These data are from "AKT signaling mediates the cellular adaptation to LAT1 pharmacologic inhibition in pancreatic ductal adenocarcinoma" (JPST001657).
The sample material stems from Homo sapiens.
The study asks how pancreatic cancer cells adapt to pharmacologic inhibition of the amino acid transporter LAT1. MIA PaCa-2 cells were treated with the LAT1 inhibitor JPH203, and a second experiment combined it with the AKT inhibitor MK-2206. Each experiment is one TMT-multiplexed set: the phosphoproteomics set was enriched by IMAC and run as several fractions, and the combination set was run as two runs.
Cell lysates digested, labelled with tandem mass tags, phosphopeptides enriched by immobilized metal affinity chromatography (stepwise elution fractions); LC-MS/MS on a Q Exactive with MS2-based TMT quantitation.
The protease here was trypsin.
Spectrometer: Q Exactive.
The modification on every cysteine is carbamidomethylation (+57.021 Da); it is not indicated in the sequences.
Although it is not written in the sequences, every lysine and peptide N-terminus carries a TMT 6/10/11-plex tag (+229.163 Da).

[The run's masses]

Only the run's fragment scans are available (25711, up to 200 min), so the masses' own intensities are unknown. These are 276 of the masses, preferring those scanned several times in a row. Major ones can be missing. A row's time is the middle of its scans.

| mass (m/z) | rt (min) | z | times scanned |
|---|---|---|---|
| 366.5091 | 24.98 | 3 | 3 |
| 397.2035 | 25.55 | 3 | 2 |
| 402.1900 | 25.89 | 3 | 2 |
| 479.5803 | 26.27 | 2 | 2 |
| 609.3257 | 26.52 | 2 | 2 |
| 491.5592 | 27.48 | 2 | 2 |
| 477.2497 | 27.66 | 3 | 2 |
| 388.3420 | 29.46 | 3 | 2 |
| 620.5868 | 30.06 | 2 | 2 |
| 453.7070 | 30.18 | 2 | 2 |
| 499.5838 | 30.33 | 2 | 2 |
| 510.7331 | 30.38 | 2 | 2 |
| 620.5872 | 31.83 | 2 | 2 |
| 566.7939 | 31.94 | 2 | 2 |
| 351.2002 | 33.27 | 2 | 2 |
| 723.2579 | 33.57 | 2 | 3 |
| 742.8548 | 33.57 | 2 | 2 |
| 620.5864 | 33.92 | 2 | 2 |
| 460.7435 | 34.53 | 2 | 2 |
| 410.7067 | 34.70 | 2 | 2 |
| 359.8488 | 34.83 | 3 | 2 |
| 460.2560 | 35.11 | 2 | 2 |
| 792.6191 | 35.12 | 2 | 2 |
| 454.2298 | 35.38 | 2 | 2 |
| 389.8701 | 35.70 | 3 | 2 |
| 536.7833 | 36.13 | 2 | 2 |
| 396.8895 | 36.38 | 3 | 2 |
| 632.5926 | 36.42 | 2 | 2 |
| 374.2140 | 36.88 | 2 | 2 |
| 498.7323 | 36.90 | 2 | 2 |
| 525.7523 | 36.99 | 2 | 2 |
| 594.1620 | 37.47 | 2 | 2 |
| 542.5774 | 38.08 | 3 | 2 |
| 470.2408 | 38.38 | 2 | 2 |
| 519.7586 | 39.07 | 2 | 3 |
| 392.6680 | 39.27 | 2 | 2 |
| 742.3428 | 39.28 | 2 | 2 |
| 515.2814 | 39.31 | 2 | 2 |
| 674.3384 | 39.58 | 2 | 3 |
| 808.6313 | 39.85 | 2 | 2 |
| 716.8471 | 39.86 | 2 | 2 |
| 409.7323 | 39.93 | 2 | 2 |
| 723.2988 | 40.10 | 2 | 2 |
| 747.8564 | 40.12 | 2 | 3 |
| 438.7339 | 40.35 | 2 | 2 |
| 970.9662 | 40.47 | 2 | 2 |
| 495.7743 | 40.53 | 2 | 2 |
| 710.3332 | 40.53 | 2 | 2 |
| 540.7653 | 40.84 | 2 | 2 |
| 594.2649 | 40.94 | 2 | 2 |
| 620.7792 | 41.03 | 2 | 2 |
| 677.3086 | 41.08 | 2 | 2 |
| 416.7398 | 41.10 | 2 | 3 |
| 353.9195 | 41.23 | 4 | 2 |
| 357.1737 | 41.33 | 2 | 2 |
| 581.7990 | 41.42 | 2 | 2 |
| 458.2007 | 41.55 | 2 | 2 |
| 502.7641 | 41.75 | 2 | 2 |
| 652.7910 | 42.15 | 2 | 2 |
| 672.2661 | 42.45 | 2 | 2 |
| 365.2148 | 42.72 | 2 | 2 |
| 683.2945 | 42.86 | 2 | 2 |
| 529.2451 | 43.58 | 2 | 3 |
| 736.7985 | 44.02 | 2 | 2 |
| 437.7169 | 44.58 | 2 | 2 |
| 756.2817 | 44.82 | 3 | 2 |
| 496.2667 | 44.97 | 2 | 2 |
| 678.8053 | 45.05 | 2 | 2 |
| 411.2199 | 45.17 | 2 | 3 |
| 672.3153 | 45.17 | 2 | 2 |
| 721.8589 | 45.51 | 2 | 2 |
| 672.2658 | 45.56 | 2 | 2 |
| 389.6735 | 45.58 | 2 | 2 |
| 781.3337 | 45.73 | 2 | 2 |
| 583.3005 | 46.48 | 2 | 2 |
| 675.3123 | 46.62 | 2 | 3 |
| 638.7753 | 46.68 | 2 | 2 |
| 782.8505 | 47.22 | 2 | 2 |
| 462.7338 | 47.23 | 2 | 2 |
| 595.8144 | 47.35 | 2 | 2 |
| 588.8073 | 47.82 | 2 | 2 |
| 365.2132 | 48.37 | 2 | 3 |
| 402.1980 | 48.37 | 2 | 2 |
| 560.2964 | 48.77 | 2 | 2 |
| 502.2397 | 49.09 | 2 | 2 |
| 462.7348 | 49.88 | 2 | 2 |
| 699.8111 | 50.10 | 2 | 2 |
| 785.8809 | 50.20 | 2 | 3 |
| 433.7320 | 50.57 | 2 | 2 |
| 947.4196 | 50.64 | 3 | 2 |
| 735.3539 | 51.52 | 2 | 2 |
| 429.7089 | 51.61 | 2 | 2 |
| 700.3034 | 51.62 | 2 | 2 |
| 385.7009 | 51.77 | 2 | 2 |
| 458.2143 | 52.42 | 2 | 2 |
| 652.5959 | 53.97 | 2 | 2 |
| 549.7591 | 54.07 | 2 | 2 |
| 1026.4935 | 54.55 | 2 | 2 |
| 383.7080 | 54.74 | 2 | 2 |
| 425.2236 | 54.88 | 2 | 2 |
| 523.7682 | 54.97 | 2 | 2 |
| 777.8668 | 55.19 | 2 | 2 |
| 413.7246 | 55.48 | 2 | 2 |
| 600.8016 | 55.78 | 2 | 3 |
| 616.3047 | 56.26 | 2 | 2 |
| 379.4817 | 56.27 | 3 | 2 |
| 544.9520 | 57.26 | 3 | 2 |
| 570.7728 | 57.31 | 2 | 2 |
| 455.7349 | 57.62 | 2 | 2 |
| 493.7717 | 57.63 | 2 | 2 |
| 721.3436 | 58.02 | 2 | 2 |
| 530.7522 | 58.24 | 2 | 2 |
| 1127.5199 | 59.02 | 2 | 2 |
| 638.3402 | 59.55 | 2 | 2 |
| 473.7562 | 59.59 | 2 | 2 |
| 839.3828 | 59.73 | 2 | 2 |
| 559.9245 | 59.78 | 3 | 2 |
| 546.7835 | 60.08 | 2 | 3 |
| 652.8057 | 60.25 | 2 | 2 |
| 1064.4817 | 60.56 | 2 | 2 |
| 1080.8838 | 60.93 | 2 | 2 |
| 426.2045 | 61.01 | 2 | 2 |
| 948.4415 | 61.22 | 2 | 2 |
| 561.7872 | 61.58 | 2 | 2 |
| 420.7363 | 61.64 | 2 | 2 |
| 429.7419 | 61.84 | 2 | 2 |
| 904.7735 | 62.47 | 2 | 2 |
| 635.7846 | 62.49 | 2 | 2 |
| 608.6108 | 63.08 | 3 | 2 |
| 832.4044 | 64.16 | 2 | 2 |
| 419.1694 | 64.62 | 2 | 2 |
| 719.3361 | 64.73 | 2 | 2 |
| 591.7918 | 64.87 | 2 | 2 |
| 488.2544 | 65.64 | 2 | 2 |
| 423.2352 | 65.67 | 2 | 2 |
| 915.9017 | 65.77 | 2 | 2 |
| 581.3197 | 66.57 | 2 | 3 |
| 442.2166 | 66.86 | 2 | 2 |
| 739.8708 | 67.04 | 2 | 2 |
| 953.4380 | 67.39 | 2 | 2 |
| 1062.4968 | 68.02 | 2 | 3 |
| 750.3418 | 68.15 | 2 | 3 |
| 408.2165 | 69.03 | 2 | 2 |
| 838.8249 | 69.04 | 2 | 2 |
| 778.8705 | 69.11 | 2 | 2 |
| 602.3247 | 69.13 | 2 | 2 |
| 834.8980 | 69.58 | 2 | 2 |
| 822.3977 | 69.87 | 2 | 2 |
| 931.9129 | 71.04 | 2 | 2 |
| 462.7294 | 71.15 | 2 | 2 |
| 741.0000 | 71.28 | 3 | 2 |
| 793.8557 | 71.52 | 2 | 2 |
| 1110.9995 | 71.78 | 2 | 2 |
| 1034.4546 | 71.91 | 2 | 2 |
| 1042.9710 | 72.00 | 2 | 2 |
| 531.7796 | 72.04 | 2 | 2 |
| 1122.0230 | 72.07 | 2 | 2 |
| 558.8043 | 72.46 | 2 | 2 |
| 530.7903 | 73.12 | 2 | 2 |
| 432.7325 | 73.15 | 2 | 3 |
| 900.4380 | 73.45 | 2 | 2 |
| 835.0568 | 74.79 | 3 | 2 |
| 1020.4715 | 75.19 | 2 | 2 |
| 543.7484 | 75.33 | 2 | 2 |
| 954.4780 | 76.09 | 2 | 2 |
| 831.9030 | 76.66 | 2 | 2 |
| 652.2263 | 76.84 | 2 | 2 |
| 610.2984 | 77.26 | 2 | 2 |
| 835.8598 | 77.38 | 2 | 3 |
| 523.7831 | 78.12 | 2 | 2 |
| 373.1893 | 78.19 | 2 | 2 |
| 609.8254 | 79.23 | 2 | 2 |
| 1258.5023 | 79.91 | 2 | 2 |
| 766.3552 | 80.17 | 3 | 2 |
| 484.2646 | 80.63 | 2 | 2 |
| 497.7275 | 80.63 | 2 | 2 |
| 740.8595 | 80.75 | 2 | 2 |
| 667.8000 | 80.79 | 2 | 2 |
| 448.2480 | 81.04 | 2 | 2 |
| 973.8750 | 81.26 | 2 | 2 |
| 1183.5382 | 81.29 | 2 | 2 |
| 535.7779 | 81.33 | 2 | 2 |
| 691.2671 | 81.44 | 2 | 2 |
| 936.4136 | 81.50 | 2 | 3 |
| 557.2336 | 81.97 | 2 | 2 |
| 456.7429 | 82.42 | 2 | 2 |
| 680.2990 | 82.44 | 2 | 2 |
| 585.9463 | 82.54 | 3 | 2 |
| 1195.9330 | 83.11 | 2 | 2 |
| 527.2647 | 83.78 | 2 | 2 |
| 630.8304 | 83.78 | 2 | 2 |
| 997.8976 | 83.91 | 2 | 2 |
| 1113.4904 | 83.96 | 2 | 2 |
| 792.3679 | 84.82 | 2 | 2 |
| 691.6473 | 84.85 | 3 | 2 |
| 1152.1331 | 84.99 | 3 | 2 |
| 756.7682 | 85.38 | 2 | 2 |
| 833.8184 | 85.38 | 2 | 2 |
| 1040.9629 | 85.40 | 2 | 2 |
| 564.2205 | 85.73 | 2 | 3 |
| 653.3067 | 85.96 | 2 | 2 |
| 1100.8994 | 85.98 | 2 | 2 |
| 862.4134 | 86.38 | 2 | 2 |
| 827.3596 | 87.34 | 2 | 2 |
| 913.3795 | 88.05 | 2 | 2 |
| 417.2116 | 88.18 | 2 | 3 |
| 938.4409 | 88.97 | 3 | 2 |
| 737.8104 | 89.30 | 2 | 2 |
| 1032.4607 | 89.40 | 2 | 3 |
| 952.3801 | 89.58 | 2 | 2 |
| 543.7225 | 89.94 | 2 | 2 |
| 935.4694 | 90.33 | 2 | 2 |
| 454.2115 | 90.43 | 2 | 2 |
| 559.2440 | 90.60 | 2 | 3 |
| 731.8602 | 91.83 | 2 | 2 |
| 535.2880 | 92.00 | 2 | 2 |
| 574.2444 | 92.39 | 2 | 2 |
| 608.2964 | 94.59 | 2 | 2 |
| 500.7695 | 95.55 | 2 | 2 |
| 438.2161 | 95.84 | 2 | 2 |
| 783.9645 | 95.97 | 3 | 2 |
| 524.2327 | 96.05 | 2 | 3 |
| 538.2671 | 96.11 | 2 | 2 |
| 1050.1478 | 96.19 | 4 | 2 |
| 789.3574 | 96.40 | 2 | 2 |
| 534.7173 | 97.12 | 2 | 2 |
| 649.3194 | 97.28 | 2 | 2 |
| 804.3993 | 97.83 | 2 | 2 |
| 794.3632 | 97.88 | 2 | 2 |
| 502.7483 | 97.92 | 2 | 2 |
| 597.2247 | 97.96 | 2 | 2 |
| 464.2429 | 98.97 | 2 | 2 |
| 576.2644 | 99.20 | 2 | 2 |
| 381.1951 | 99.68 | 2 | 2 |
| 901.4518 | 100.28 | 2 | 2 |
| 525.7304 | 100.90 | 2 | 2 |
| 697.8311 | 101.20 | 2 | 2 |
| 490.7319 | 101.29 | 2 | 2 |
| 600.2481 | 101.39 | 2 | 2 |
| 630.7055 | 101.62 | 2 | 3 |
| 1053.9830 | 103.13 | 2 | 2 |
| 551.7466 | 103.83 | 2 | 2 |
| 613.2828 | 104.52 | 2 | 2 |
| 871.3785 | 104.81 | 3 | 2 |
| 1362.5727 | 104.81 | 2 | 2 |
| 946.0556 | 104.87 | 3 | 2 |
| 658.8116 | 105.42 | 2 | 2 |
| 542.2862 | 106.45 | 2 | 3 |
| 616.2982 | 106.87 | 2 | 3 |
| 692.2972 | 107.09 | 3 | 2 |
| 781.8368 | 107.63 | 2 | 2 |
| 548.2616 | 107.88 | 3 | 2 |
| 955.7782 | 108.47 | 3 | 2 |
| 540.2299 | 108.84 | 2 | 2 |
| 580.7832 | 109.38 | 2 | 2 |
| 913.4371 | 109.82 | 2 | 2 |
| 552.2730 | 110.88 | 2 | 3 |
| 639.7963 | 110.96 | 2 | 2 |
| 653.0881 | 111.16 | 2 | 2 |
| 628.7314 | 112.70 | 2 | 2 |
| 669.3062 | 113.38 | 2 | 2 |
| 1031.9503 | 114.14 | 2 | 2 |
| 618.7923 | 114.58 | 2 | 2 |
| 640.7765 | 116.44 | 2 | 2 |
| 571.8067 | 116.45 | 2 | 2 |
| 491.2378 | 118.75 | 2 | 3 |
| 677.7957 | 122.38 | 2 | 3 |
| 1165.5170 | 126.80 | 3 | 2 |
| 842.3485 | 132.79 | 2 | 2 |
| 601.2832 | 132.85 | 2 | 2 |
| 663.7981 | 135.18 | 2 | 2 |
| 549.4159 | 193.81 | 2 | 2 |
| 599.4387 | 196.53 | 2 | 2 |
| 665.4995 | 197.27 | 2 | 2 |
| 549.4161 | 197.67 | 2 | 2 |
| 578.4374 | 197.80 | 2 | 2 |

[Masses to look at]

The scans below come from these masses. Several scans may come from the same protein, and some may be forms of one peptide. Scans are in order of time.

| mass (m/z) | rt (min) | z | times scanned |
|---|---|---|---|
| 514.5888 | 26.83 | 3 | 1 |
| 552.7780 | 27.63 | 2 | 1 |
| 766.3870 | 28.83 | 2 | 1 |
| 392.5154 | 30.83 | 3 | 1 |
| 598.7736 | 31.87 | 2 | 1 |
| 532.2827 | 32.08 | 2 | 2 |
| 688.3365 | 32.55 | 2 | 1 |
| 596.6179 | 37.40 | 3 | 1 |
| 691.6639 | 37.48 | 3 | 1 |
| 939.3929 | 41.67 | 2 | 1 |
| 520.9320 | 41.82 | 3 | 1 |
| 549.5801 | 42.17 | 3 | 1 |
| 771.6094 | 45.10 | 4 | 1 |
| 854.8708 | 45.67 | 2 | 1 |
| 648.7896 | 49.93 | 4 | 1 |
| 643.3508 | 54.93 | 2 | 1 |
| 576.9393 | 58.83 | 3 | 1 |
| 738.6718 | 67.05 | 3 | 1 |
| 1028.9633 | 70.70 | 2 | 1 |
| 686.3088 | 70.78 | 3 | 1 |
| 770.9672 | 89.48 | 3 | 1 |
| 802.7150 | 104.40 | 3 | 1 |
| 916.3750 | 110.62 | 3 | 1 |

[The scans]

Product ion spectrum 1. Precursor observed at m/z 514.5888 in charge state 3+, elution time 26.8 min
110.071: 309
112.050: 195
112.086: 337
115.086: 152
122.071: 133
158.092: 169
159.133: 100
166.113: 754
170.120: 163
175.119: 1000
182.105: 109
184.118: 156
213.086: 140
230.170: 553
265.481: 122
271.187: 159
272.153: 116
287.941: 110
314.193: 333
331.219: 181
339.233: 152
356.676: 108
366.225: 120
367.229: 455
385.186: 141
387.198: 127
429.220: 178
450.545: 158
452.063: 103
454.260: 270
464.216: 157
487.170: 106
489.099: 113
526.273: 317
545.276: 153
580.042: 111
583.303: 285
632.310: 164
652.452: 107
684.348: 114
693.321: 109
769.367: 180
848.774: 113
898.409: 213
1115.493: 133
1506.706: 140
Assignment: HSEEGETPDRR
Confidence: firm
Other possibilities: none found
Fragment assignments: 175.119 -> y1+, 166.113 -> y2++, 230.170 -> intact tag, 367.229 -> b1+, 112.086 -> Imm-R-NH3, 314.193 -> y2-NH3+, 526.273 -> y4-NH3+, 110.071 -> Imm-H, 583.303 -> b3+, 454.260 -> b2+, 898.409 -> b6+, 331.219 -> y2+, 769.367 -> b5+, 429.220 -> y3-NH3+, 158.092 -> y1-NH3+, 184.118 -> b1++, 339.233 -> a1+, 385.186 -> b5++, 213.086 -> int(PD), 387.198 -> y6++, 272.153 -> y4++, 356.676 -> b4++

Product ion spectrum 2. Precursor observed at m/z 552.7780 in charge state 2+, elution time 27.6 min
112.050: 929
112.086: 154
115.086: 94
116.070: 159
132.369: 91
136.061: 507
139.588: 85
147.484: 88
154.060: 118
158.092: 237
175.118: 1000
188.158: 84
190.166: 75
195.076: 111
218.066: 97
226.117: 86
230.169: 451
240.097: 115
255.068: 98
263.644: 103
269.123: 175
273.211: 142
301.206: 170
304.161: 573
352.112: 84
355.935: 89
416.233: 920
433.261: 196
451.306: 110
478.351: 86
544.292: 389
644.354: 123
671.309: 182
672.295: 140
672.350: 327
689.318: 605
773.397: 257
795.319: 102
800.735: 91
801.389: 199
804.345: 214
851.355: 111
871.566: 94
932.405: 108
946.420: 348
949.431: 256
Assignment: ADQQEER
Confidence: firm
Other possibilities: none found
Fragment assignments: 175.118 -> y1+, 416.233 -> b2+, 689.318 -> y5+, 304.161 -> y2+, 230.169 -> intact tag, 544.292 -> b3+, 672.350 -> b4+, 773.397 -> a5+, 158.092 -> y1-NH3+, 804.345 -> y6+, 801.389 -> b5+, 671.309 -> y5-H2O+, 301.206 -> b1+, 112.086 -> Imm-R-NH3, 273.211 -> a1+, 672.295 -> y5-NH3+, 644.354 -> a4+

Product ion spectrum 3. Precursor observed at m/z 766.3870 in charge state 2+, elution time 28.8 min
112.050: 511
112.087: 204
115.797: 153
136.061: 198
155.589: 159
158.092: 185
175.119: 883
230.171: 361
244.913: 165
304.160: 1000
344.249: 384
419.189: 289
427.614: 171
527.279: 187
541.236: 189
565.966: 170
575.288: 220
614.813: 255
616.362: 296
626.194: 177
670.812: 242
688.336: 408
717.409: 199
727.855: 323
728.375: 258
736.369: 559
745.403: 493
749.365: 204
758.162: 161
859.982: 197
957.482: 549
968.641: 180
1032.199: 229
Assignment: RTEEPDRDER
Confidence: firm
Other possibilities: none found
Fragment assignments: 304.160 -> y2+, 175.119 -> y1+, 957.482 -> b6+, 745.403 -> b4+, 230.171 -> intact tag, 616.362 -> b3+, 419.189 -> y3+, 728.375 -> b4-NH3+, 614.813 -> b8++, 670.812 -> b9-NH3++, 575.288 -> y4+, 112.087 -> Imm-R-NH3, 717.409 -> a4+, 158.092 -> y1-NH3+

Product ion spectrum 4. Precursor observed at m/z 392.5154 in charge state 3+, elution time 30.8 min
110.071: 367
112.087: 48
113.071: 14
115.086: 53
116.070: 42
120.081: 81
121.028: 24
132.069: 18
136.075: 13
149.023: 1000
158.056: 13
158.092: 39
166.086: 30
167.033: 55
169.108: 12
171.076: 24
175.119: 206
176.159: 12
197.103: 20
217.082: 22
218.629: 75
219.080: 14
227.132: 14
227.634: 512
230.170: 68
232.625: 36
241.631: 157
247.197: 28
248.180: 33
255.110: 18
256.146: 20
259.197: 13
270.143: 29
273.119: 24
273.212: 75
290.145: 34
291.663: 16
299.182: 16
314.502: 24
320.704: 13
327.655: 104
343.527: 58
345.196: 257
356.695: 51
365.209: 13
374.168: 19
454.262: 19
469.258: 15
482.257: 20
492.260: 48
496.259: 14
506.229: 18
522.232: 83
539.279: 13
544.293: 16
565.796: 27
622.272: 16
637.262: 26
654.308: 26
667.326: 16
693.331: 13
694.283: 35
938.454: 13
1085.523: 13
Assignment: DHGDMTN[+0.9840]R
Confidence: firm
Other possibilities: none found
Fragment assignments: 110.071 -> Imm-H, 345.196 -> b1+, 175.119 -> y1+, 241.631 -> b2++, 327.655 -> b4++, 522.232 -> y4+, 230.170 -> intact tag, 112.087 -> Imm-R-NH3, 158.092 -> y1-NH3+, 232.625 -> b2-H2O++, 694.283 -> y6+, 290.145 -> y2+, 270.143 -> b3++, 654.308 -> b4+, 637.262 -> y5+, 273.119 -> y2-NH3+, 482.257 -> b2+, 374.168 -> y3-NH3+, 454.262 -> a2+, 539.279 -> b3+

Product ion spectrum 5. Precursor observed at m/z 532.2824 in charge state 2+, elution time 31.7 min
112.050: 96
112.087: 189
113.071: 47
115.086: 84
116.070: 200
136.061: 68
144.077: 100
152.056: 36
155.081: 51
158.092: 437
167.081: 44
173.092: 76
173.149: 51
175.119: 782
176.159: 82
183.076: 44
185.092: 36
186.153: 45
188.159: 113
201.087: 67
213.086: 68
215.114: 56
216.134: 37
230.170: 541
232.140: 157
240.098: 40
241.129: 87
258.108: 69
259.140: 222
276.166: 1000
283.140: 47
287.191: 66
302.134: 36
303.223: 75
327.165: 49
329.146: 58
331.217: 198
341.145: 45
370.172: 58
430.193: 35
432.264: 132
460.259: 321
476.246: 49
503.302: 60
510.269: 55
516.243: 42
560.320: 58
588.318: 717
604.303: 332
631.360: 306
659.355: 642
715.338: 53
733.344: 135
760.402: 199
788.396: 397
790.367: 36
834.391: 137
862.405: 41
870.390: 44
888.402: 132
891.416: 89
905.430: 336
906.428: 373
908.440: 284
Assignment: TEAGAETR
Confidence: firm
Other possibilities: none found
Fragment assignments: 276.166 -> y2+, 175.119 -> y1+, 588.318 -> b4+, 659.355 -> b5+, 230.170 -> intact tag, 158.092 -> y1-NH3+, 788.396 -> b6+, 604.303 -> y6+, 460.259 -> b2+, 631.360 -> a5+, 259.140 -> y2-NH3+, 760.402 -> a6+, 331.217 -> b1+, 112.087 -> Imm-R-NH3, 733.344 -> y7+, 432.264 -> a2+, 173.092 -> int(EA-CO), 303.223 -> a1+, 258.108 -> int(EAG), 201.087 -> int(EA), 503.302 -> a3+, 329.146 -> int(EAGA), 560.320 -> a4+, 715.338 -> y7-H2O+, 476.246 -> y4+, 183.076 -> int(EA-H2O), 516.243 -> y5-NH3+, 240.098 -> int(EAG-H2O), 302.134 -> int(AET)

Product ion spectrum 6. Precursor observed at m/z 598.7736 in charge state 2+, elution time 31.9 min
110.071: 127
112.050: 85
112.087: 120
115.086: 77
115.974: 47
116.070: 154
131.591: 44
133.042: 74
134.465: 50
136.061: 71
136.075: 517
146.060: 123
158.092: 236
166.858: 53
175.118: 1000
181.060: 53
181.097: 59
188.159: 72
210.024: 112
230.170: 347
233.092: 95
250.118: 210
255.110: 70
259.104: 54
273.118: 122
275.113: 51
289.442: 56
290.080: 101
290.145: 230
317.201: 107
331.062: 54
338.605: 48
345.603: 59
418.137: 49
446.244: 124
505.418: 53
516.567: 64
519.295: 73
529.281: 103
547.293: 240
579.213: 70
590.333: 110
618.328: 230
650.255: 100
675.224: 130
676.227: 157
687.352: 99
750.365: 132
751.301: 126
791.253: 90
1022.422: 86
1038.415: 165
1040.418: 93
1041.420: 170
Assignment: SETACEDR
Confidence: firm
Other possibilities: none found
Fragment assignments: 175.118 -> y1+, 230.170 -> intact tag, 547.293 -> b3+, 158.092 -> y1-NH3+, 290.145 -> y2+, 618.328 -> b4+, 751.301 -> y6+, 446.244 -> b2+, 273.118 -> y2-NH3+, 112.087 -> Imm-R-NH3, 590.333 -> a4+, 317.201 -> b1+, 529.281 -> b3-H2O+, 650.255 -> y5+, 1022.422 -> b7+, 133.042 -> Imm-C(cam), 519.295 -> a3+, 579.213 -> y4+

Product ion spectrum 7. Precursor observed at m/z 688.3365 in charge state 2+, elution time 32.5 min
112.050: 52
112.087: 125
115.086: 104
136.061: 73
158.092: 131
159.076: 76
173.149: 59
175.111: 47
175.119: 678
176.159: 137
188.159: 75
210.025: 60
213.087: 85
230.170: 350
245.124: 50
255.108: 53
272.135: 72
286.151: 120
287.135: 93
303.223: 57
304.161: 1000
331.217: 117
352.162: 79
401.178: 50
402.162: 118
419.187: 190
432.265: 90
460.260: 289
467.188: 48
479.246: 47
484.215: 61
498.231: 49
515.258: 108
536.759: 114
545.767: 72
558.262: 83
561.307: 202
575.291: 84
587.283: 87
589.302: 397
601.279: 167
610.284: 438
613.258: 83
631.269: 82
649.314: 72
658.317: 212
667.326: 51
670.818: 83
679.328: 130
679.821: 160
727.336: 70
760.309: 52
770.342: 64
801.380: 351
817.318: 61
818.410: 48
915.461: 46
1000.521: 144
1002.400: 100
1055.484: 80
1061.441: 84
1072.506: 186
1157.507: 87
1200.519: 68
Compared with scan 3, the neutral mass is about 156.10 Da lighter. The peaks in common include that scan's y1+, y2+, y3+ and y4+. Moved by the same mass, divided by the ion's charge: that scan's b3+ to 460.260 (b2+ here), b4+ to 589.302 (b3+ here), b6+ to 801.380 (b5+ here), b8++ to 536.759 (b7++ here).
Assignment: TEEPDRDER
Confidence: firm
Other possibilities: none found
Fragment assignments: 304.161 -> y2+, 175.119 -> y1+, 589.302 -> b3+, 801.380 -> b5+, 230.170 -> intact tag, 460.260 -> b2+, 561.307 -> a3+, 419.187 -> y3+, 1072.506 -> b7+, 601.279 -> b8++, 679.821 -> precursor-NH3++, 158.092 -> y1-NH3+, 679.328 -> precursor-H2O++, 112.087 -> Imm-R-NH3, 286.151 -> y2-H2O+, 402.162 -> y3-NH3+, 331.217 -> b1+, 536.759 -> b7++, 287.135 -> y2-NH3+, 432.265 -> a2+, 213.087 -> int(PD), 575.291 -> y4+, 613.258 -> int(PDRDE), 558.262 -> y4-NH3+, 1055.484 -> b7-NH3+, 272.135 -> int(DR), 770.342 -> y6-NH3+, 484.215 -> int(PDRD), 303.223 -> a1+, 401.178 -> y3-H2O+, 498.231 -> int(EPDR), 479.246 -> b6++

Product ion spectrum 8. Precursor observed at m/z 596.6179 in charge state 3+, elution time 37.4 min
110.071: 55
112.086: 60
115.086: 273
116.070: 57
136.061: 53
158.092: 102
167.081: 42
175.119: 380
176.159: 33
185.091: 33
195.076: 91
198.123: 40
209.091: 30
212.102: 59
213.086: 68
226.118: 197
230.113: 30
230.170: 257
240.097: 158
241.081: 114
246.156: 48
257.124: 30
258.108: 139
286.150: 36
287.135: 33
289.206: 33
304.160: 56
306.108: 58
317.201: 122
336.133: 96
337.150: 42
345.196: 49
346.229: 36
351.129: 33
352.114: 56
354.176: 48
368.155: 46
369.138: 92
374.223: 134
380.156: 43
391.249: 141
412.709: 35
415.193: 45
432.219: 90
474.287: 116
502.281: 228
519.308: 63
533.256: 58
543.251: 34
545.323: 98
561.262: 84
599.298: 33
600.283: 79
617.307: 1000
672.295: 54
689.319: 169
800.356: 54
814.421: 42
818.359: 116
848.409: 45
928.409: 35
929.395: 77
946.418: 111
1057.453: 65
Assignment: SGQDPQQEQEQER
Confidence: firm
Other possibilities: none found
Fragment assignments: 617.307 -> b4+, 175.119 -> y1+, 230.170 -> intact tag, 502.281 -> b3+, 226.118 -> int(PQ), 689.319 -> y5+, 240.097 -> int(QE-H2O), 258.108 -> int(QE), 374.223 -> b2+, 317.201 -> b1+, 474.287 -> a3+, 818.359 -> y6+, 946.418 -> y7+, 158.092 -> y1-NH3+, 432.219 -> y3+, 561.262 -> y4+, 600.283 -> b4-NH3+, 929.395 -> y7-NH3+, 213.086 -> int(DP), 1057.453 -> y8-NH3+, 112.086 -> Imm-R-NH3, 304.160 -> y2+, 672.295 -> y5-NH3+, 800.356 -> y6-H2O+, 354.176 -> int(PQQ), 415.193 -> y3-NH3+, 198.123 -> int(PQ-CO), 286.150 -> y2-H2O+, 346.229 -> a2+, 928.409 -> y7-H2O+, 543.251 -> y4-H2O+, 287.135 -> y2-NH3+, 599.298 -> b4-H2O+, 185.091 -> int(DP-CO), 289.206 -> a1+, 230.113 -> int(QE-CO), 257.124 -> int(QQ)

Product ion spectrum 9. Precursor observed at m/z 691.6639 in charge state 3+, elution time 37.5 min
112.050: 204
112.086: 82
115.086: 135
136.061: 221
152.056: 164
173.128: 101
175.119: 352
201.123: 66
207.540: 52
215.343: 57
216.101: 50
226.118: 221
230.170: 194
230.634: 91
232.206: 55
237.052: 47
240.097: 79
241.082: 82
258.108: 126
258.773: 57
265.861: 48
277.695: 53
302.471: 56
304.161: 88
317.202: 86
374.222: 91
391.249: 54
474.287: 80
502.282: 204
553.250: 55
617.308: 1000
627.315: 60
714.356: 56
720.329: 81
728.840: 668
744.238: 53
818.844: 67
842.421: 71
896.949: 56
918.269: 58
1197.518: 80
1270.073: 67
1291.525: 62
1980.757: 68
Compared with scan 8, the neutral mass is about 285.14 Da heavier. The peaks in common include that scan's b1+, b2+, b3+, b4+, y1+ and y2+.
Assignment: SGQDPQQEQEQERER
Confidence: firm
Other possibilities: none found
Fragment assignments: 617.308 -> b4+, 728.840 -> y11++, 175.119 -> y1+, 226.118 -> int(PQ), 502.282 -> b3+, 230.170 -> intact tag, 258.108 -> int(QE), 230.634 -> y3++, 374.222 -> b2+, 304.161 -> y2+, 317.202 -> b1+, 112.086 -> Imm-R-NH3, 720.329 -> y11-NH3++, 474.287 -> a3+, 240.097 -> int(QE-H2O), 842.421 -> b6+, 714.356 -> b5+

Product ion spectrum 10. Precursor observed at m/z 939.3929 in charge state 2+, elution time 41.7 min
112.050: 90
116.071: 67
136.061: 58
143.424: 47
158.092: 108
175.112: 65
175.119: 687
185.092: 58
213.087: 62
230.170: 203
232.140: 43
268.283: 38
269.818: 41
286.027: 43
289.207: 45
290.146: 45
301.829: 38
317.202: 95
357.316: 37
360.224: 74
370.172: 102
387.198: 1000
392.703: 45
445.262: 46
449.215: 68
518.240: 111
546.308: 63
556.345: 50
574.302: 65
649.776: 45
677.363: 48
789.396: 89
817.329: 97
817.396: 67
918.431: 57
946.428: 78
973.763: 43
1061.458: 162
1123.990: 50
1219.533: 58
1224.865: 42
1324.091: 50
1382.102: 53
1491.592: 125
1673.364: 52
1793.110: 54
Assignment: SQENEEDGEEDPDR
Confidence: firm
Other possibilities: none found
Fragment assignments: 387.198 -> y3+, 175.119 -> y1+, 230.170 -> intact tag, 1061.458 -> b7+, 1491.592 -> b11+, 158.092 -> y1-NH3+, 370.172 -> y3-NH3+, 817.329 -> y7+, 317.202 -> b1+, 789.396 -> a5+, 946.428 -> b6+, 817.396 -> b5+, 574.302 -> b3+, 546.308 -> a3+, 213.087 -> int(DP), 185.092 -> int(DP-CO), 918.431 -> a6+, 445.262 -> b2+, 290.146 -> y2+, 289.207 -> a1+

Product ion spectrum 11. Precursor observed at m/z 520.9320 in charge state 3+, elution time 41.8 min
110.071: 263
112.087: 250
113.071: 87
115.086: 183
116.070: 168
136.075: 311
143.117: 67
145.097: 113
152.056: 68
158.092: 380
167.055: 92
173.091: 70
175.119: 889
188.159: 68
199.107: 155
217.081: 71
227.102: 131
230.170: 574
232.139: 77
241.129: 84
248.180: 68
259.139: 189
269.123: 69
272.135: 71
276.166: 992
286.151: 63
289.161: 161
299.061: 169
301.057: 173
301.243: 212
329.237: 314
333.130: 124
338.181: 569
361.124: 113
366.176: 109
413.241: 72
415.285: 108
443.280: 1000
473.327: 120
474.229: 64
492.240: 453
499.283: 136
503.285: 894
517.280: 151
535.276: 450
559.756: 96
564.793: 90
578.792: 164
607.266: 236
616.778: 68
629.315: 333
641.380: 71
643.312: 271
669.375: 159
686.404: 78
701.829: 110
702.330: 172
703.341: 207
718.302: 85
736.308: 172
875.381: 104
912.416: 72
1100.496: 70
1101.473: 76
Assignment: VNPEREDSETR
Confidence: firm
Other possibilities: none found
Fragment assignments: 443.280 -> b2+, 276.166 -> y2+, 175.119 -> y1+, 230.170 -> intact tag, 492.240 -> y4+, 535.276 -> b7++, 158.092 -> y1-NH3+, 329.237 -> b1+, 643.312 -> b9++, 112.087 -> Imm-R-NH3, 607.266 -> y5+, 301.243 -> a1+, 259.139 -> y2-NH3+, 736.308 -> y6+, 578.792 -> b8++, 669.375 -> b4+, 199.107 -> int(PE-CO), 227.102 -> int(PE), 415.285 -> a2+, 875.381 -> y7-NH3+, 559.756 -> y9++, 718.302 -> y6-H2O+, 1101.473 -> y9-NH3+, 413.241 -> b5++, 217.081 -> int(SE), 641.380 -> a4+, 1100.496 -> y9-H2O+, 616.778 -> y10++, 474.229 -> y4-H2O+, 286.151 -> int(ER)

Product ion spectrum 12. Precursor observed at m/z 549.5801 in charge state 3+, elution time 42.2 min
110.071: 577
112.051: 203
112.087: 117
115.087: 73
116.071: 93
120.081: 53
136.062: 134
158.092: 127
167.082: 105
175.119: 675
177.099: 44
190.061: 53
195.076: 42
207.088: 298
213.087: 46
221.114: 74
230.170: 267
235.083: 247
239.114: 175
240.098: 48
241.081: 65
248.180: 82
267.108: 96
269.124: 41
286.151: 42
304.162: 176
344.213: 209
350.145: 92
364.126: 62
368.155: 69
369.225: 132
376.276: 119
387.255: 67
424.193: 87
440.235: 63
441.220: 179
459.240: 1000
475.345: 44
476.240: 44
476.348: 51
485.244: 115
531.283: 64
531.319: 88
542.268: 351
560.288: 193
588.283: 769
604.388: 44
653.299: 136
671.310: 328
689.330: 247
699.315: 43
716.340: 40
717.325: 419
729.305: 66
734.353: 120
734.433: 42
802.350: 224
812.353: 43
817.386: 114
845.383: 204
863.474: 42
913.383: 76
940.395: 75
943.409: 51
Assignment: NDEEQMETHER
Confidence: firm
Other possibilities: none found
Fragment assignments: 459.240 -> b2+, 588.283 -> b3+, 175.119 -> y1+, 110.071 -> Imm-H, 717.325 -> b4+, 542.268 -> y4+, 671.310 -> y5+, 230.170 -> intact tag, 689.330 -> a4+, 802.350 -> y6+, 344.213 -> b1+, 845.383 -> b5+, 560.288 -> a3+, 441.220 -> y3+, 304.162 -> y2+, 239.114 -> int(TH), 653.299 -> y5-H2O+, 158.092 -> y1-NH3+, 112.087 -> Imm-R-NH3, 817.386 -> a5+, 267.108 -> int(HE), 350.145 -> int(ETH-H2O), 424.193 -> y3-NH3+, 913.383 -> y7-NH3+, 221.114 -> y3++, 368.155 -> int(ETH), 699.315 -> b4-H2O+, 286.151 -> y2-H2O+

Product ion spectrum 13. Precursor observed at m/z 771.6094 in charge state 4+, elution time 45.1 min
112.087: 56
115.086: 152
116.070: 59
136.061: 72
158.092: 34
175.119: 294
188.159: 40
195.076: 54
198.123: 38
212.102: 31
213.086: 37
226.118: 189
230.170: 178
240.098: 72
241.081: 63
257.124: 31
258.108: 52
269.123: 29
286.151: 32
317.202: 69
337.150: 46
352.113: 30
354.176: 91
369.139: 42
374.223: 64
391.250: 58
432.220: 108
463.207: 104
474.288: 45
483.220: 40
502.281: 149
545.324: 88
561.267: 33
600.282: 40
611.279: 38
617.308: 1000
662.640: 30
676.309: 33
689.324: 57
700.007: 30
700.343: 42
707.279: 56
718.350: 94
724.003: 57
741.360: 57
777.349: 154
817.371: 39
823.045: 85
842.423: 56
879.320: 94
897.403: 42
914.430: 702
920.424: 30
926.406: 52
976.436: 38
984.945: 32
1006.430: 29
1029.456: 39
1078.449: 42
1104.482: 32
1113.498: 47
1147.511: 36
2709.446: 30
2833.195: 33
Relative to scan 9, this peptide measures about 1010.44 Da heavier. Recurring here: scan 9's b1+, b2+, b3+, b4+, b6+ and y1+.
Assignment: SGQDPQQEQEQERERDPQQEQER
Confidence: firm
Other possibilities: none found
Fragment assignments: 617.308 -> b4+, 914.430 -> y7+, 175.119 -> y1+, 226.118 -> int(PQ), 230.170 -> intact tag, 502.281 -> b3+, 432.220 -> y3+, 354.176 -> int(PQQ), 823.045 -> y19+++, 240.098 -> int(QE-H2O), 317.202 -> b1+, 374.223 -> b2+, 724.003 -> b16+++, 689.324 -> y5+, 112.087 -> Imm-R-NH3, 842.423 -> b6+, 258.108 -> int(QE), 474.288 -> a3+, 897.403 -> y7-NH3+, 483.220 -> int(PQQE), 600.282 -> b4-NH3+, 1029.456 -> y8+, 817.371 -> y6+, 198.123 -> int(PQ-CO), 611.279 -> int(PQQEQ), 213.086 -> int(DP), 158.092 -> y1-NH3+, 561.267 -> y4+, 286.151 -> y2-H2O+, 257.124 -> int(QQ)

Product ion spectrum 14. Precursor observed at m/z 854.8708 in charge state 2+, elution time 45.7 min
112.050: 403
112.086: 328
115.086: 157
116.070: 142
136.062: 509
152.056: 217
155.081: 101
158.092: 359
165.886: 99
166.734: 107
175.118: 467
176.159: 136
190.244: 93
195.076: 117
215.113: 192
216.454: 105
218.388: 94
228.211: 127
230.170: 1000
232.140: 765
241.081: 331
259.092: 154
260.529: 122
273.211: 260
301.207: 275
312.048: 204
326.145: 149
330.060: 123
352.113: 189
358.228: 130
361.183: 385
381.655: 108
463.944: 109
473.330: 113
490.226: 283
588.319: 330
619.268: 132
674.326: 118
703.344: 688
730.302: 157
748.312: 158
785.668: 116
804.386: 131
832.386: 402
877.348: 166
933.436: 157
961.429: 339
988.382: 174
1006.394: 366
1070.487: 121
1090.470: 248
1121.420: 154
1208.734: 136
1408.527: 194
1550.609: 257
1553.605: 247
Assignment: AGTEDEEEEEEGR
Confidence: firm
Other possibilities: none found
Fragment assignments: 230.170 -> intact tag, 232.140 -> y2+, 703.344 -> b5+, 175.118 -> y1+, 832.386 -> b6+, 361.183 -> y3+, 1006.394 -> y8+, 158.092 -> y1-NH3+, 961.429 -> b7+, 241.081 -> int(EE-H2O), 588.319 -> b4+, 112.086 -> Imm-R-NH3, 490.226 -> y4+, 301.207 -> b1+, 273.211 -> a1+, 1090.470 -> b8+, 1408.527 -> y12+, 215.113 -> y2-NH3+, 988.382 -> y8-H2O+, 877.348 -> y7+, 748.312 -> y6+, 933.436 -> a7+, 730.302 -> y6-H2O+, 1121.420 -> y9+, 259.092 -> int(EE), 619.268 -> y5+, 358.228 -> b2+

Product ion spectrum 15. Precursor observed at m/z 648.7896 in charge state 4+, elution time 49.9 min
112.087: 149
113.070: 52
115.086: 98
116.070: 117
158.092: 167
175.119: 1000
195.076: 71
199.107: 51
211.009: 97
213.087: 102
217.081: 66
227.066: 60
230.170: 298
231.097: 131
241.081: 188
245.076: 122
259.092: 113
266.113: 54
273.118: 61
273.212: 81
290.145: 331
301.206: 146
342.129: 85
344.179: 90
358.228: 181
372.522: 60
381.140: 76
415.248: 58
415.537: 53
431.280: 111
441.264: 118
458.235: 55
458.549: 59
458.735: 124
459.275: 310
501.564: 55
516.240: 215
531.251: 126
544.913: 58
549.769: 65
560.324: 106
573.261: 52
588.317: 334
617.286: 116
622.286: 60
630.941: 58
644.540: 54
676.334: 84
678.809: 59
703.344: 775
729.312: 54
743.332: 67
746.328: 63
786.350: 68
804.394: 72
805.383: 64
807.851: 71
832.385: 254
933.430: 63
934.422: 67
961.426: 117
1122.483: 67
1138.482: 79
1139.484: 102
Against scan 14, this peptide measures about 883.40 Da heavier. Recurring here: scan 14's b1+, b2+, b4+, b5+, b6+, b7+ and y1+.
Assignment: AGTEDEEEEEEGRRETPEDR
Confidence: good
Other possibilities: none found
Fragment assignments: 175.119 -> y1+, 703.344 -> b5+, 588.317 -> b4+, 290.145 -> y2+, 459.275 -> b3+, 230.170 -> intact tag, 832.385 -> b6+, 516.240 -> y4+, 241.081 -> int(EE-H2O), 358.228 -> b2+, 158.092 -> y1-NH3+, 112.087 -> Imm-R-NH3, 301.206 -> b1+, 231.097 -> int(TE), 245.076 -> int(ED), 441.264 -> b3-H2O+, 961.426 -> b7+, 617.286 -> y5+, 259.092 -> int(EE), 431.280 -> a3+, 560.324 -> a4+, 213.087 -> int(TE-H2O), 342.129 -> int(PED), 273.212 -> a1+, 804.394 -> a6+, 807.851 -> y13-NH3++, 743.332 -> y12-NH3++, 217.081 -> int(ED-CO), 549.769 -> y9-NH3++, 746.328 -> y6+, 933.430 -> a7+, 273.118 -> y2-NH3+, 227.066 -> int(ED-H2O), 372.522 -> y9+++, 458.549 -> y11+++, 678.809 -> y11-NH3++, 501.564 -> y12+++, 644.540 -> precursor-NH3++++, 415.537 -> y10+++, 199.107 -> int(TP)

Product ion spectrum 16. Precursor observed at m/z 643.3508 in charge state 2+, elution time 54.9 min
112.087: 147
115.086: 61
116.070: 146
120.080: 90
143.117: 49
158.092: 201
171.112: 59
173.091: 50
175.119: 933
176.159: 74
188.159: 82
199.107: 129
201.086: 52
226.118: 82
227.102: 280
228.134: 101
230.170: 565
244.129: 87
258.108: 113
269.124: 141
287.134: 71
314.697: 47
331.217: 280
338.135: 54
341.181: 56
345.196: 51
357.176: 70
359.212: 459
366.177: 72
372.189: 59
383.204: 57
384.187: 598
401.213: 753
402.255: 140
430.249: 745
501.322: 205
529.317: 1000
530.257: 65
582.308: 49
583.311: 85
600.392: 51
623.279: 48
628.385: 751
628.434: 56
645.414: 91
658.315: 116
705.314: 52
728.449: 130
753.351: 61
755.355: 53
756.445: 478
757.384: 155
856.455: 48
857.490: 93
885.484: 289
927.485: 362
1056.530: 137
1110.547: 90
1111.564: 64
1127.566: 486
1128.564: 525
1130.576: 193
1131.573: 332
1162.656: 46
Assignment: EAVVQEPER
Confidence: firm
Other possibilities: none found
Fragment assignments: 529.317 -> b3+, 175.119 -> y1+, 401.213 -> y3+, 628.385 -> b4+, 430.249 -> b2+, 384.187 -> y3-NH3+, 230.170 -> intact tag, 756.445 -> b5+, 359.212 -> b1+, 927.485 -> y8+, 885.484 -> b6+, 331.217 -> a1+, 227.102 -> int(EP), 501.322 -> a3+, 158.092 -> y1-NH3+, 757.384 -> y6+, 112.087 -> Imm-R-NH3, 402.255 -> a2+, 728.449 -> a5+, 199.107 -> int(EP-CO), 658.315 -> y5+, 258.108 -> int(QE), 228.134 -> int(VQ), 857.490 -> a6+, 287.134 -> y2-NH3+, 357.176 -> int(VQE), 530.257 -> y4+, 171.112 -> int(AV), 383.204 -> y3-H2O+, 600.392 -> a4+, 143.117 -> int(AV-CO), 856.455 -> y7+

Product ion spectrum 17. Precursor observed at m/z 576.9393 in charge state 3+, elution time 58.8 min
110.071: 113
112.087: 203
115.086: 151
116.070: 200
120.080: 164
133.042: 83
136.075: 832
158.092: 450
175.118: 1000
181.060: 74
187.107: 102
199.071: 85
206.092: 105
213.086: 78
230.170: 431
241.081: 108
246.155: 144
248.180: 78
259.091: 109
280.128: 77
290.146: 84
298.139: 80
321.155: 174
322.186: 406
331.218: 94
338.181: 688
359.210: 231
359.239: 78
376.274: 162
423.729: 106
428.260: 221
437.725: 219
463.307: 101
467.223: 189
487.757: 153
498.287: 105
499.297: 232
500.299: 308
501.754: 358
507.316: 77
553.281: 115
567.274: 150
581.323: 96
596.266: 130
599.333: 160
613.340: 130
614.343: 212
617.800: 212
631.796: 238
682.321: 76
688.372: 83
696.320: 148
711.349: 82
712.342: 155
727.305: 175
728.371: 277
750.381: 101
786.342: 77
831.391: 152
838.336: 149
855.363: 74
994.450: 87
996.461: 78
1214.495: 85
Assignment: ERTEEQMEEYR
Confidence: firm
Other possibilities: none found
Fragment assignments: 175.118 -> y1+, 136.075 -> Imm-Y, 338.181 -> y2+, 158.092 -> y1-NH3+, 230.170 -> intact tag, 501.754 -> b6++, 728.371 -> b4-NH3+, 631.796 -> b8++, 359.210 -> b1+, 437.725 -> b5++, 112.087 -> Imm-R-NH3, 467.223 -> y3+, 727.305 -> y5+, 321.155 -> y2-NH3+, 599.333 -> b3-NH3+, 567.274 -> b7++, 838.336 -> y6-NH3+, 696.320 -> b9++, 596.266 -> y4+, 259.091 -> int(EE), 241.081 -> int(EE-H2O), 498.287 -> b2-NH3+, 331.218 -> a1+, 1214.495 -> y9+, 855.363 -> y6+

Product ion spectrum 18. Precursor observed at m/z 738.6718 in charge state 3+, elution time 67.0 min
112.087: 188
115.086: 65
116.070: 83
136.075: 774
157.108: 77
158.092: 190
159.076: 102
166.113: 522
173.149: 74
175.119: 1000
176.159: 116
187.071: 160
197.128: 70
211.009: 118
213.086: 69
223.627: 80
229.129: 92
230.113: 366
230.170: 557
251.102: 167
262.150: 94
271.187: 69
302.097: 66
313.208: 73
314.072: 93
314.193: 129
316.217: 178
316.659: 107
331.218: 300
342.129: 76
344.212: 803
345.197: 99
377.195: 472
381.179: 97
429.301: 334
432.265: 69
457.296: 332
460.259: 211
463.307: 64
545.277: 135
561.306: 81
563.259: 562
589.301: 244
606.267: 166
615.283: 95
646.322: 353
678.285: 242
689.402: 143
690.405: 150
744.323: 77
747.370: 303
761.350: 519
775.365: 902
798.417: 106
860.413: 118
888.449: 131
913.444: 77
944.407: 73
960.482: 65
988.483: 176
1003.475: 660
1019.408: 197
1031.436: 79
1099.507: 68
Assignment: TEEGEIDYSAEEGEN[+0.9840]RR
Confidence: firm
Other possibilities: none found
Fragment assignments: 175.119 -> y1+, 775.365 -> b5+, 136.075 -> Imm-Y, 1003.475 -> b7+, 230.170 -> intact tag, 166.113 -> y2++, 761.350 -> y6+, 646.322 -> b4+, 747.370 -> a5+, 331.218 -> b1+, 589.301 -> b3+, 460.259 -> b2+, 158.092 -> y1-NH3+, 112.087 -> Imm-R-NH3, 251.102 -> int(YS), 606.267 -> y10++, 187.071 -> int(EG), 888.449 -> b6+, 314.193 -> y2-NH3+, 316.659 -> y5++, 159.076 -> int(SA), 381.179 -> y6++, 615.283 -> y5-NH3+, 561.306 -> a3+, 223.627 -> y3++, 1031.436 -> y9-NH3+, 744.323 -> y6-NH3+, 157.108 -> y1-H2O+, 313.208 -> y2-H2O+, 944.407 -> y8-NH3+, 432.265 -> a2+, 302.097 -> int(GEN[+0.9840])

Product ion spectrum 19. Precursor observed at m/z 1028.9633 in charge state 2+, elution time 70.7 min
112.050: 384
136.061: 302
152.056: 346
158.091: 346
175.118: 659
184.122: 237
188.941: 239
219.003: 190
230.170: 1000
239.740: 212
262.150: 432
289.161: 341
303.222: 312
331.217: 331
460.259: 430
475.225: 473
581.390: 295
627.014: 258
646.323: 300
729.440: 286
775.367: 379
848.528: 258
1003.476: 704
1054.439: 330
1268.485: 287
Against scan 18, the neutral mass is about 157.08 Da lighter. Shared peaks include that scan's b1+, b2+, b4+, b5+, b7+ and y1+.
Assignment: TEEGEIDYSAEEGENR
Confidence: firm
Other possibilities: none found
Fragment assignments: 230.170 -> intact tag, 1003.476 -> b7+, 175.118 -> y1+, 475.225 -> y4+, 460.259 -> b2+, 775.367 -> b5+, 158.091 -> y1-NH3+, 289.161 -> y2+, 331.217 -> b1+, 1054.439 -> y9+, 303.222 -> a1+, 646.323 -> b4+

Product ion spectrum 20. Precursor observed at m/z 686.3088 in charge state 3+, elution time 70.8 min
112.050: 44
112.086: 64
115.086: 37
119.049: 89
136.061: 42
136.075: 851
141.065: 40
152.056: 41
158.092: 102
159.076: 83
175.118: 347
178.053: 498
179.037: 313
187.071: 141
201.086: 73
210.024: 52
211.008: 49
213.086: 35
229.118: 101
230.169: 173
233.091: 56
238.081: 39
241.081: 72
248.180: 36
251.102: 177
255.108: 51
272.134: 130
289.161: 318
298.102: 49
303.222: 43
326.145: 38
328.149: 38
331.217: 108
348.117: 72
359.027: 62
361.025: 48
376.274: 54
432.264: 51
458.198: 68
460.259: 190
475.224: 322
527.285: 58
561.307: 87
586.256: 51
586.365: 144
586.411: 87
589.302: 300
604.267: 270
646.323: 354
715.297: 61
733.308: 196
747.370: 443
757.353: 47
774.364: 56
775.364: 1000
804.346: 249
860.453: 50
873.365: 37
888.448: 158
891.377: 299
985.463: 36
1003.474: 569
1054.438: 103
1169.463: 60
The same neutral mass as scan 19, in a different charge state and at about the same time. Shared peaks include scan 19's b2+, b4+, b5+, b7+, y1+, y2+, y4+ and y9+.
Assignment: TEEGEIDYSAEEGENR
Confidence: firm
Other possibilities: none found
Fragment assignments: 775.364 -> b5+, 136.075 -> Imm-Y, 1003.474 -> b7+, 747.370 -> a5+, 646.323 -> b4+, 175.118 -> y1+, 475.224 -> y4+, 289.161 -> y2+, 589.302 -> b3+, 891.377 -> y8+, 604.267 -> y5+, 804.346 -> y7+, 733.308 -> y6+, 460.259 -> b2+, 251.102 -> int(YS), 230.169 -> intact tag, 888.448 -> b6+, 187.071 -> int(EG), 272.134 -> y2-NH3+, 331.217 -> b1+, 1054.438 -> y9+, 158.092 -> y1-NH3+, 229.118 -> int(ID), 561.307 -> a3+, 159.076 -> int(SA), 201.086 -> int(AE), 458.198 -> y4-NH3+, 112.086 -> Imm-R-NH3, 715.297 -> y6-H2O+, 1169.463 -> y10+, 233.091 -> int(YS-H2O), 586.256 -> y5-H2O+, 432.264 -> a2+, 860.453 -> a6+, 757.353 -> b5-H2O+, 303.222 -> a1+, 141.065 -> int(SA-H2O), 873.365 -> y8-H2O+, 985.463 -> b7-H2O+

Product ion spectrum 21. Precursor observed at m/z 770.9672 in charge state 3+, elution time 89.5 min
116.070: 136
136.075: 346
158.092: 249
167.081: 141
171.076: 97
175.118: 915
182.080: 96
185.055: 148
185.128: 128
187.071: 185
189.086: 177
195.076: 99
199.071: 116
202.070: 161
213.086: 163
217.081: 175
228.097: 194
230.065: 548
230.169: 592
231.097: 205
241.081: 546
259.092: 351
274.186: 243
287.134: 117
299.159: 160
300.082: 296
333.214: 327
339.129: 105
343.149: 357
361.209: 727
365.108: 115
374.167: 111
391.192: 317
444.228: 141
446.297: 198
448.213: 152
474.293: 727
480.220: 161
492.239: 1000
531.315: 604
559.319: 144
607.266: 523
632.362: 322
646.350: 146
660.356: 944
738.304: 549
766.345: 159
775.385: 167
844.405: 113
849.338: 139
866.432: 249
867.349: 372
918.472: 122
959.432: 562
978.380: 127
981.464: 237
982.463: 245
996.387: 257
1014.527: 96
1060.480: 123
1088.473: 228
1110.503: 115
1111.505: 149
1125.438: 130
Assignment: MLGEDS[+79.9663]DEEEEMDTSER
Confidence: firm
Other possibilities: none found
Fragment assignments: 492.239 -> y4+, 660.356 -> b4+, 175.118 -> y1+, 361.209 -> b1+, 474.293 -> b2+, 531.315 -> b3+, 230.169 -> intact tag, 959.432 -> b7-H3PO4+, 738.304 -> y6+, 241.081 -> int(EE-H2O), 607.266 -> y5+, 867.349 -> y7+, 259.092 -> int(EE), 333.214 -> a1+, 632.362 -> a4+, 391.192 -> y3+, 996.387 -> y8+, 158.092 -> y1-NH3+, 1088.473 -> b8-H3PO4+, 231.097 -> int(EE-CO), 446.297 -> a2+, 187.071 -> int(GE), 189.086 -> int(TS), 217.081 -> int(DT), 775.385 -> b5+, 849.338 -> y7-H2O+, 1125.438 -> y9+, 978.380 -> y8-H2O+, 287.134 -> y2-NH3+, 199.071 -> int(DT-H2O), 844.405 -> b6-H3PO4+, 374.167 -> y3-NH3+, 171.076 -> int(TS-H2O)

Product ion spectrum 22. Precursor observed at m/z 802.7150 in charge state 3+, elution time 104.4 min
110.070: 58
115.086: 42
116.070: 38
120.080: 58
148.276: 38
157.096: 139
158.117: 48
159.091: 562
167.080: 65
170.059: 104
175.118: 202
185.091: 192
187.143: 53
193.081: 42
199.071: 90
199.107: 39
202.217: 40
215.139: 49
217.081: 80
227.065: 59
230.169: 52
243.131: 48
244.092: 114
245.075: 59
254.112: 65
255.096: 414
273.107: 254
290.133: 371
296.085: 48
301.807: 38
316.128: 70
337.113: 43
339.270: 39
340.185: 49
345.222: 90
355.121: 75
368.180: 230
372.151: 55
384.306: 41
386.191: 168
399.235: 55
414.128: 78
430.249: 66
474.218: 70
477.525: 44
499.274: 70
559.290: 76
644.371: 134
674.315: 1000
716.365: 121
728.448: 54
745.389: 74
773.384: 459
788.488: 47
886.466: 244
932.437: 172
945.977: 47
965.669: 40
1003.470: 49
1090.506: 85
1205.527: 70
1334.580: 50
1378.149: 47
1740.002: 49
Assignment: EAEDVIWEDSASENQEGLR
Confidence: firm
Other possibilities: none found
Fragment assignments: 674.315 -> b4+, 159.091 -> Imm-W, 773.384 -> b5+, 886.466 -> b6+, 175.118 -> y1+, 932.437 -> y8+, 716.365 -> y6+, 244.092 -> int(EN), 199.071 -> int(SE-H2O), 345.222 -> y3+, 1090.506 -> y10+, 217.081 -> int(SE), 559.290 -> b3+, 745.389 -> a5+, 316.128 -> int(WE), 1205.527 -> y11+, 430.249 -> b2+, 227.065 -> int(ED-H2O), 245.075 -> int(ED), 399.235 -> int(VIW), 372.151 -> int(ENQ), 230.169 -> intact tag, 1334.580 -> y12+, 1003.470 -> y9+

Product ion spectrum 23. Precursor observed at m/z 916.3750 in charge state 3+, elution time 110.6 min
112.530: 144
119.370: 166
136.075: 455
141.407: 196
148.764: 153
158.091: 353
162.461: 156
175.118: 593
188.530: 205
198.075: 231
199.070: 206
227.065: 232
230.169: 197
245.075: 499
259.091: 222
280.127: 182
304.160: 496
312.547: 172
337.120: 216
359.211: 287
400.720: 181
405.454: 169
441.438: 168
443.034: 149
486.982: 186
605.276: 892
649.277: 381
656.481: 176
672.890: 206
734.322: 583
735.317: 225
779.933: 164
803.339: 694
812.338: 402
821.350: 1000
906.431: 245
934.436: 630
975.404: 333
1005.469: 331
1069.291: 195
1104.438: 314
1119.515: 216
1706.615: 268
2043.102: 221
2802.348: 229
Assignment: EMDESLANLS[+79.9663]EDEYYSEEER
Confidence: firm
Other possibilities: none found
Fragment assignments: 821.350 -> b5+, 605.276 -> b3+, 803.339 -> b5-H2O+, 934.436 -> b6+, 175.118 -> y1+, 734.322 -> b4+, 245.075 -> int(DE), 304.160 -> y2+, 136.075 -> Imm-Y, 812.338 -> y6+, 649.277 -> y5+, 158.091 -> y1-NH3+, 975.404 -> y7+, 1005.469 -> b7+, 1104.438 -> y8+, 359.211 -> b1+, 227.065 -> int(DE-H2O), 259.091 -> int(EE), 1119.515 -> b8+, 230.169 -> intact tag

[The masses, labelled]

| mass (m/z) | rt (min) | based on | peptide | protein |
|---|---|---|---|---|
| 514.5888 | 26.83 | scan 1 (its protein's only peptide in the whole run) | HSEEGETPDRR | KMT2B (rests on one peptide) |
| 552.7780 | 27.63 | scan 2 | ADQQEER | DDX24 |
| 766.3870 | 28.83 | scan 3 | RTEEPDRDER | LUC7L3 |
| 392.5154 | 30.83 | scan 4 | DHGDMTN[+0.9840]R | PRPF8 |
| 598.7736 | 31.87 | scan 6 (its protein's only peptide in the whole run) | SETACEDR | UCKL1 (rests on one peptide) |
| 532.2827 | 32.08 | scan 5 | TEAGAETR | DDX24 |
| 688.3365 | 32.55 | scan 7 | TEEPDRDER | LUC7L3 |
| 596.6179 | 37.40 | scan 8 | SGQDPQQEQEQER | ASPSCR1 |
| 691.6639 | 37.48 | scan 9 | SGQDPQQEQEQERER | ASPSCR1 |
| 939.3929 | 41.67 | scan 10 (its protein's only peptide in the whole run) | SQENEEDGEEDPDR | PSEN2 (rests on one peptide) |
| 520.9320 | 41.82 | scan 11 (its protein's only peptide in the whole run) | VNPEREDSETR | TRRAP (rests on one peptide) |
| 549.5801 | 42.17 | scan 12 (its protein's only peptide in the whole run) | NDEEQMETHER | ZNF148 (rests on one peptide) |
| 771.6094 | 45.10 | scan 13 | SGQDPQQEQEQERERDPQQEQER | ASPSCR1 |
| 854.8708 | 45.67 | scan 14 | AGTEDEEEEEEGR | PSMG1 |
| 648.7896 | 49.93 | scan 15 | AGTEDEEEEEEGRRETPEDR | PSMG1 |
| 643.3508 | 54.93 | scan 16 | EAVVQEPER | DDX27 |
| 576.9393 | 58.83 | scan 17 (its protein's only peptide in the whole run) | ERTEEQMEEYR | BTN2A1 (or a close relative) (rests on one peptide) |
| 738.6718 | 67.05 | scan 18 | TEEGEIDYSAEEGEN[+0.9840]RR | HNRNPLL |
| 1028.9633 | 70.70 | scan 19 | TEEGEIDYSAEEGENR | HNRNPLL |
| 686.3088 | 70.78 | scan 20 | TEEGEIDYSAEEGENR | HNRNPLL |
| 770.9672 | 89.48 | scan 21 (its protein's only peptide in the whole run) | MLGEDS[+79.9663]DEEEEMDTSER | SLC4A1AP (rests on one peptide) |
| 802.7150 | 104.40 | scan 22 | EAEDVIWEDSASENQEGLR | RNASEH2A |
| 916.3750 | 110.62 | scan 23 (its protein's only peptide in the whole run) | EMDESLANLS[+79.9663]EDEYYSEEER | KDM1A (rests on one peptide) |

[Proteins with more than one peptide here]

- Scans 2 and 5: 2 peptides of ATP-dependent RNA helicase DDX24 (DDX24, Q9GZR7). These scans cover residues 279-286 and 773-779 of its 859 residues.
- Scans 3 and 7: 2 peptides of Luc7-like protein 3 (LUC7L3, O95232). These scans cover residues 237-246 of its 432 residues.
- Scans 8, 9 and 13: 3 peptides of Tether containing UBX domain for GLUT4 (ASPSCR1, Q9BZE9). These scans cover residues 287-309 of its 553 residues.
- Scans 14 and 15: 2 peptides of Proteasome assembly chaperone 1 (PSMG1, O95456). These scans cover residues 16-35 of its 288 residues.
- Scans 18, 19 and 20: 2 peptides of Heterogeneous nuclear ribonucleoprotein L-like (HNRNPLL, Q8WVV9). These scans cover residues 27-43 of its 542 residues.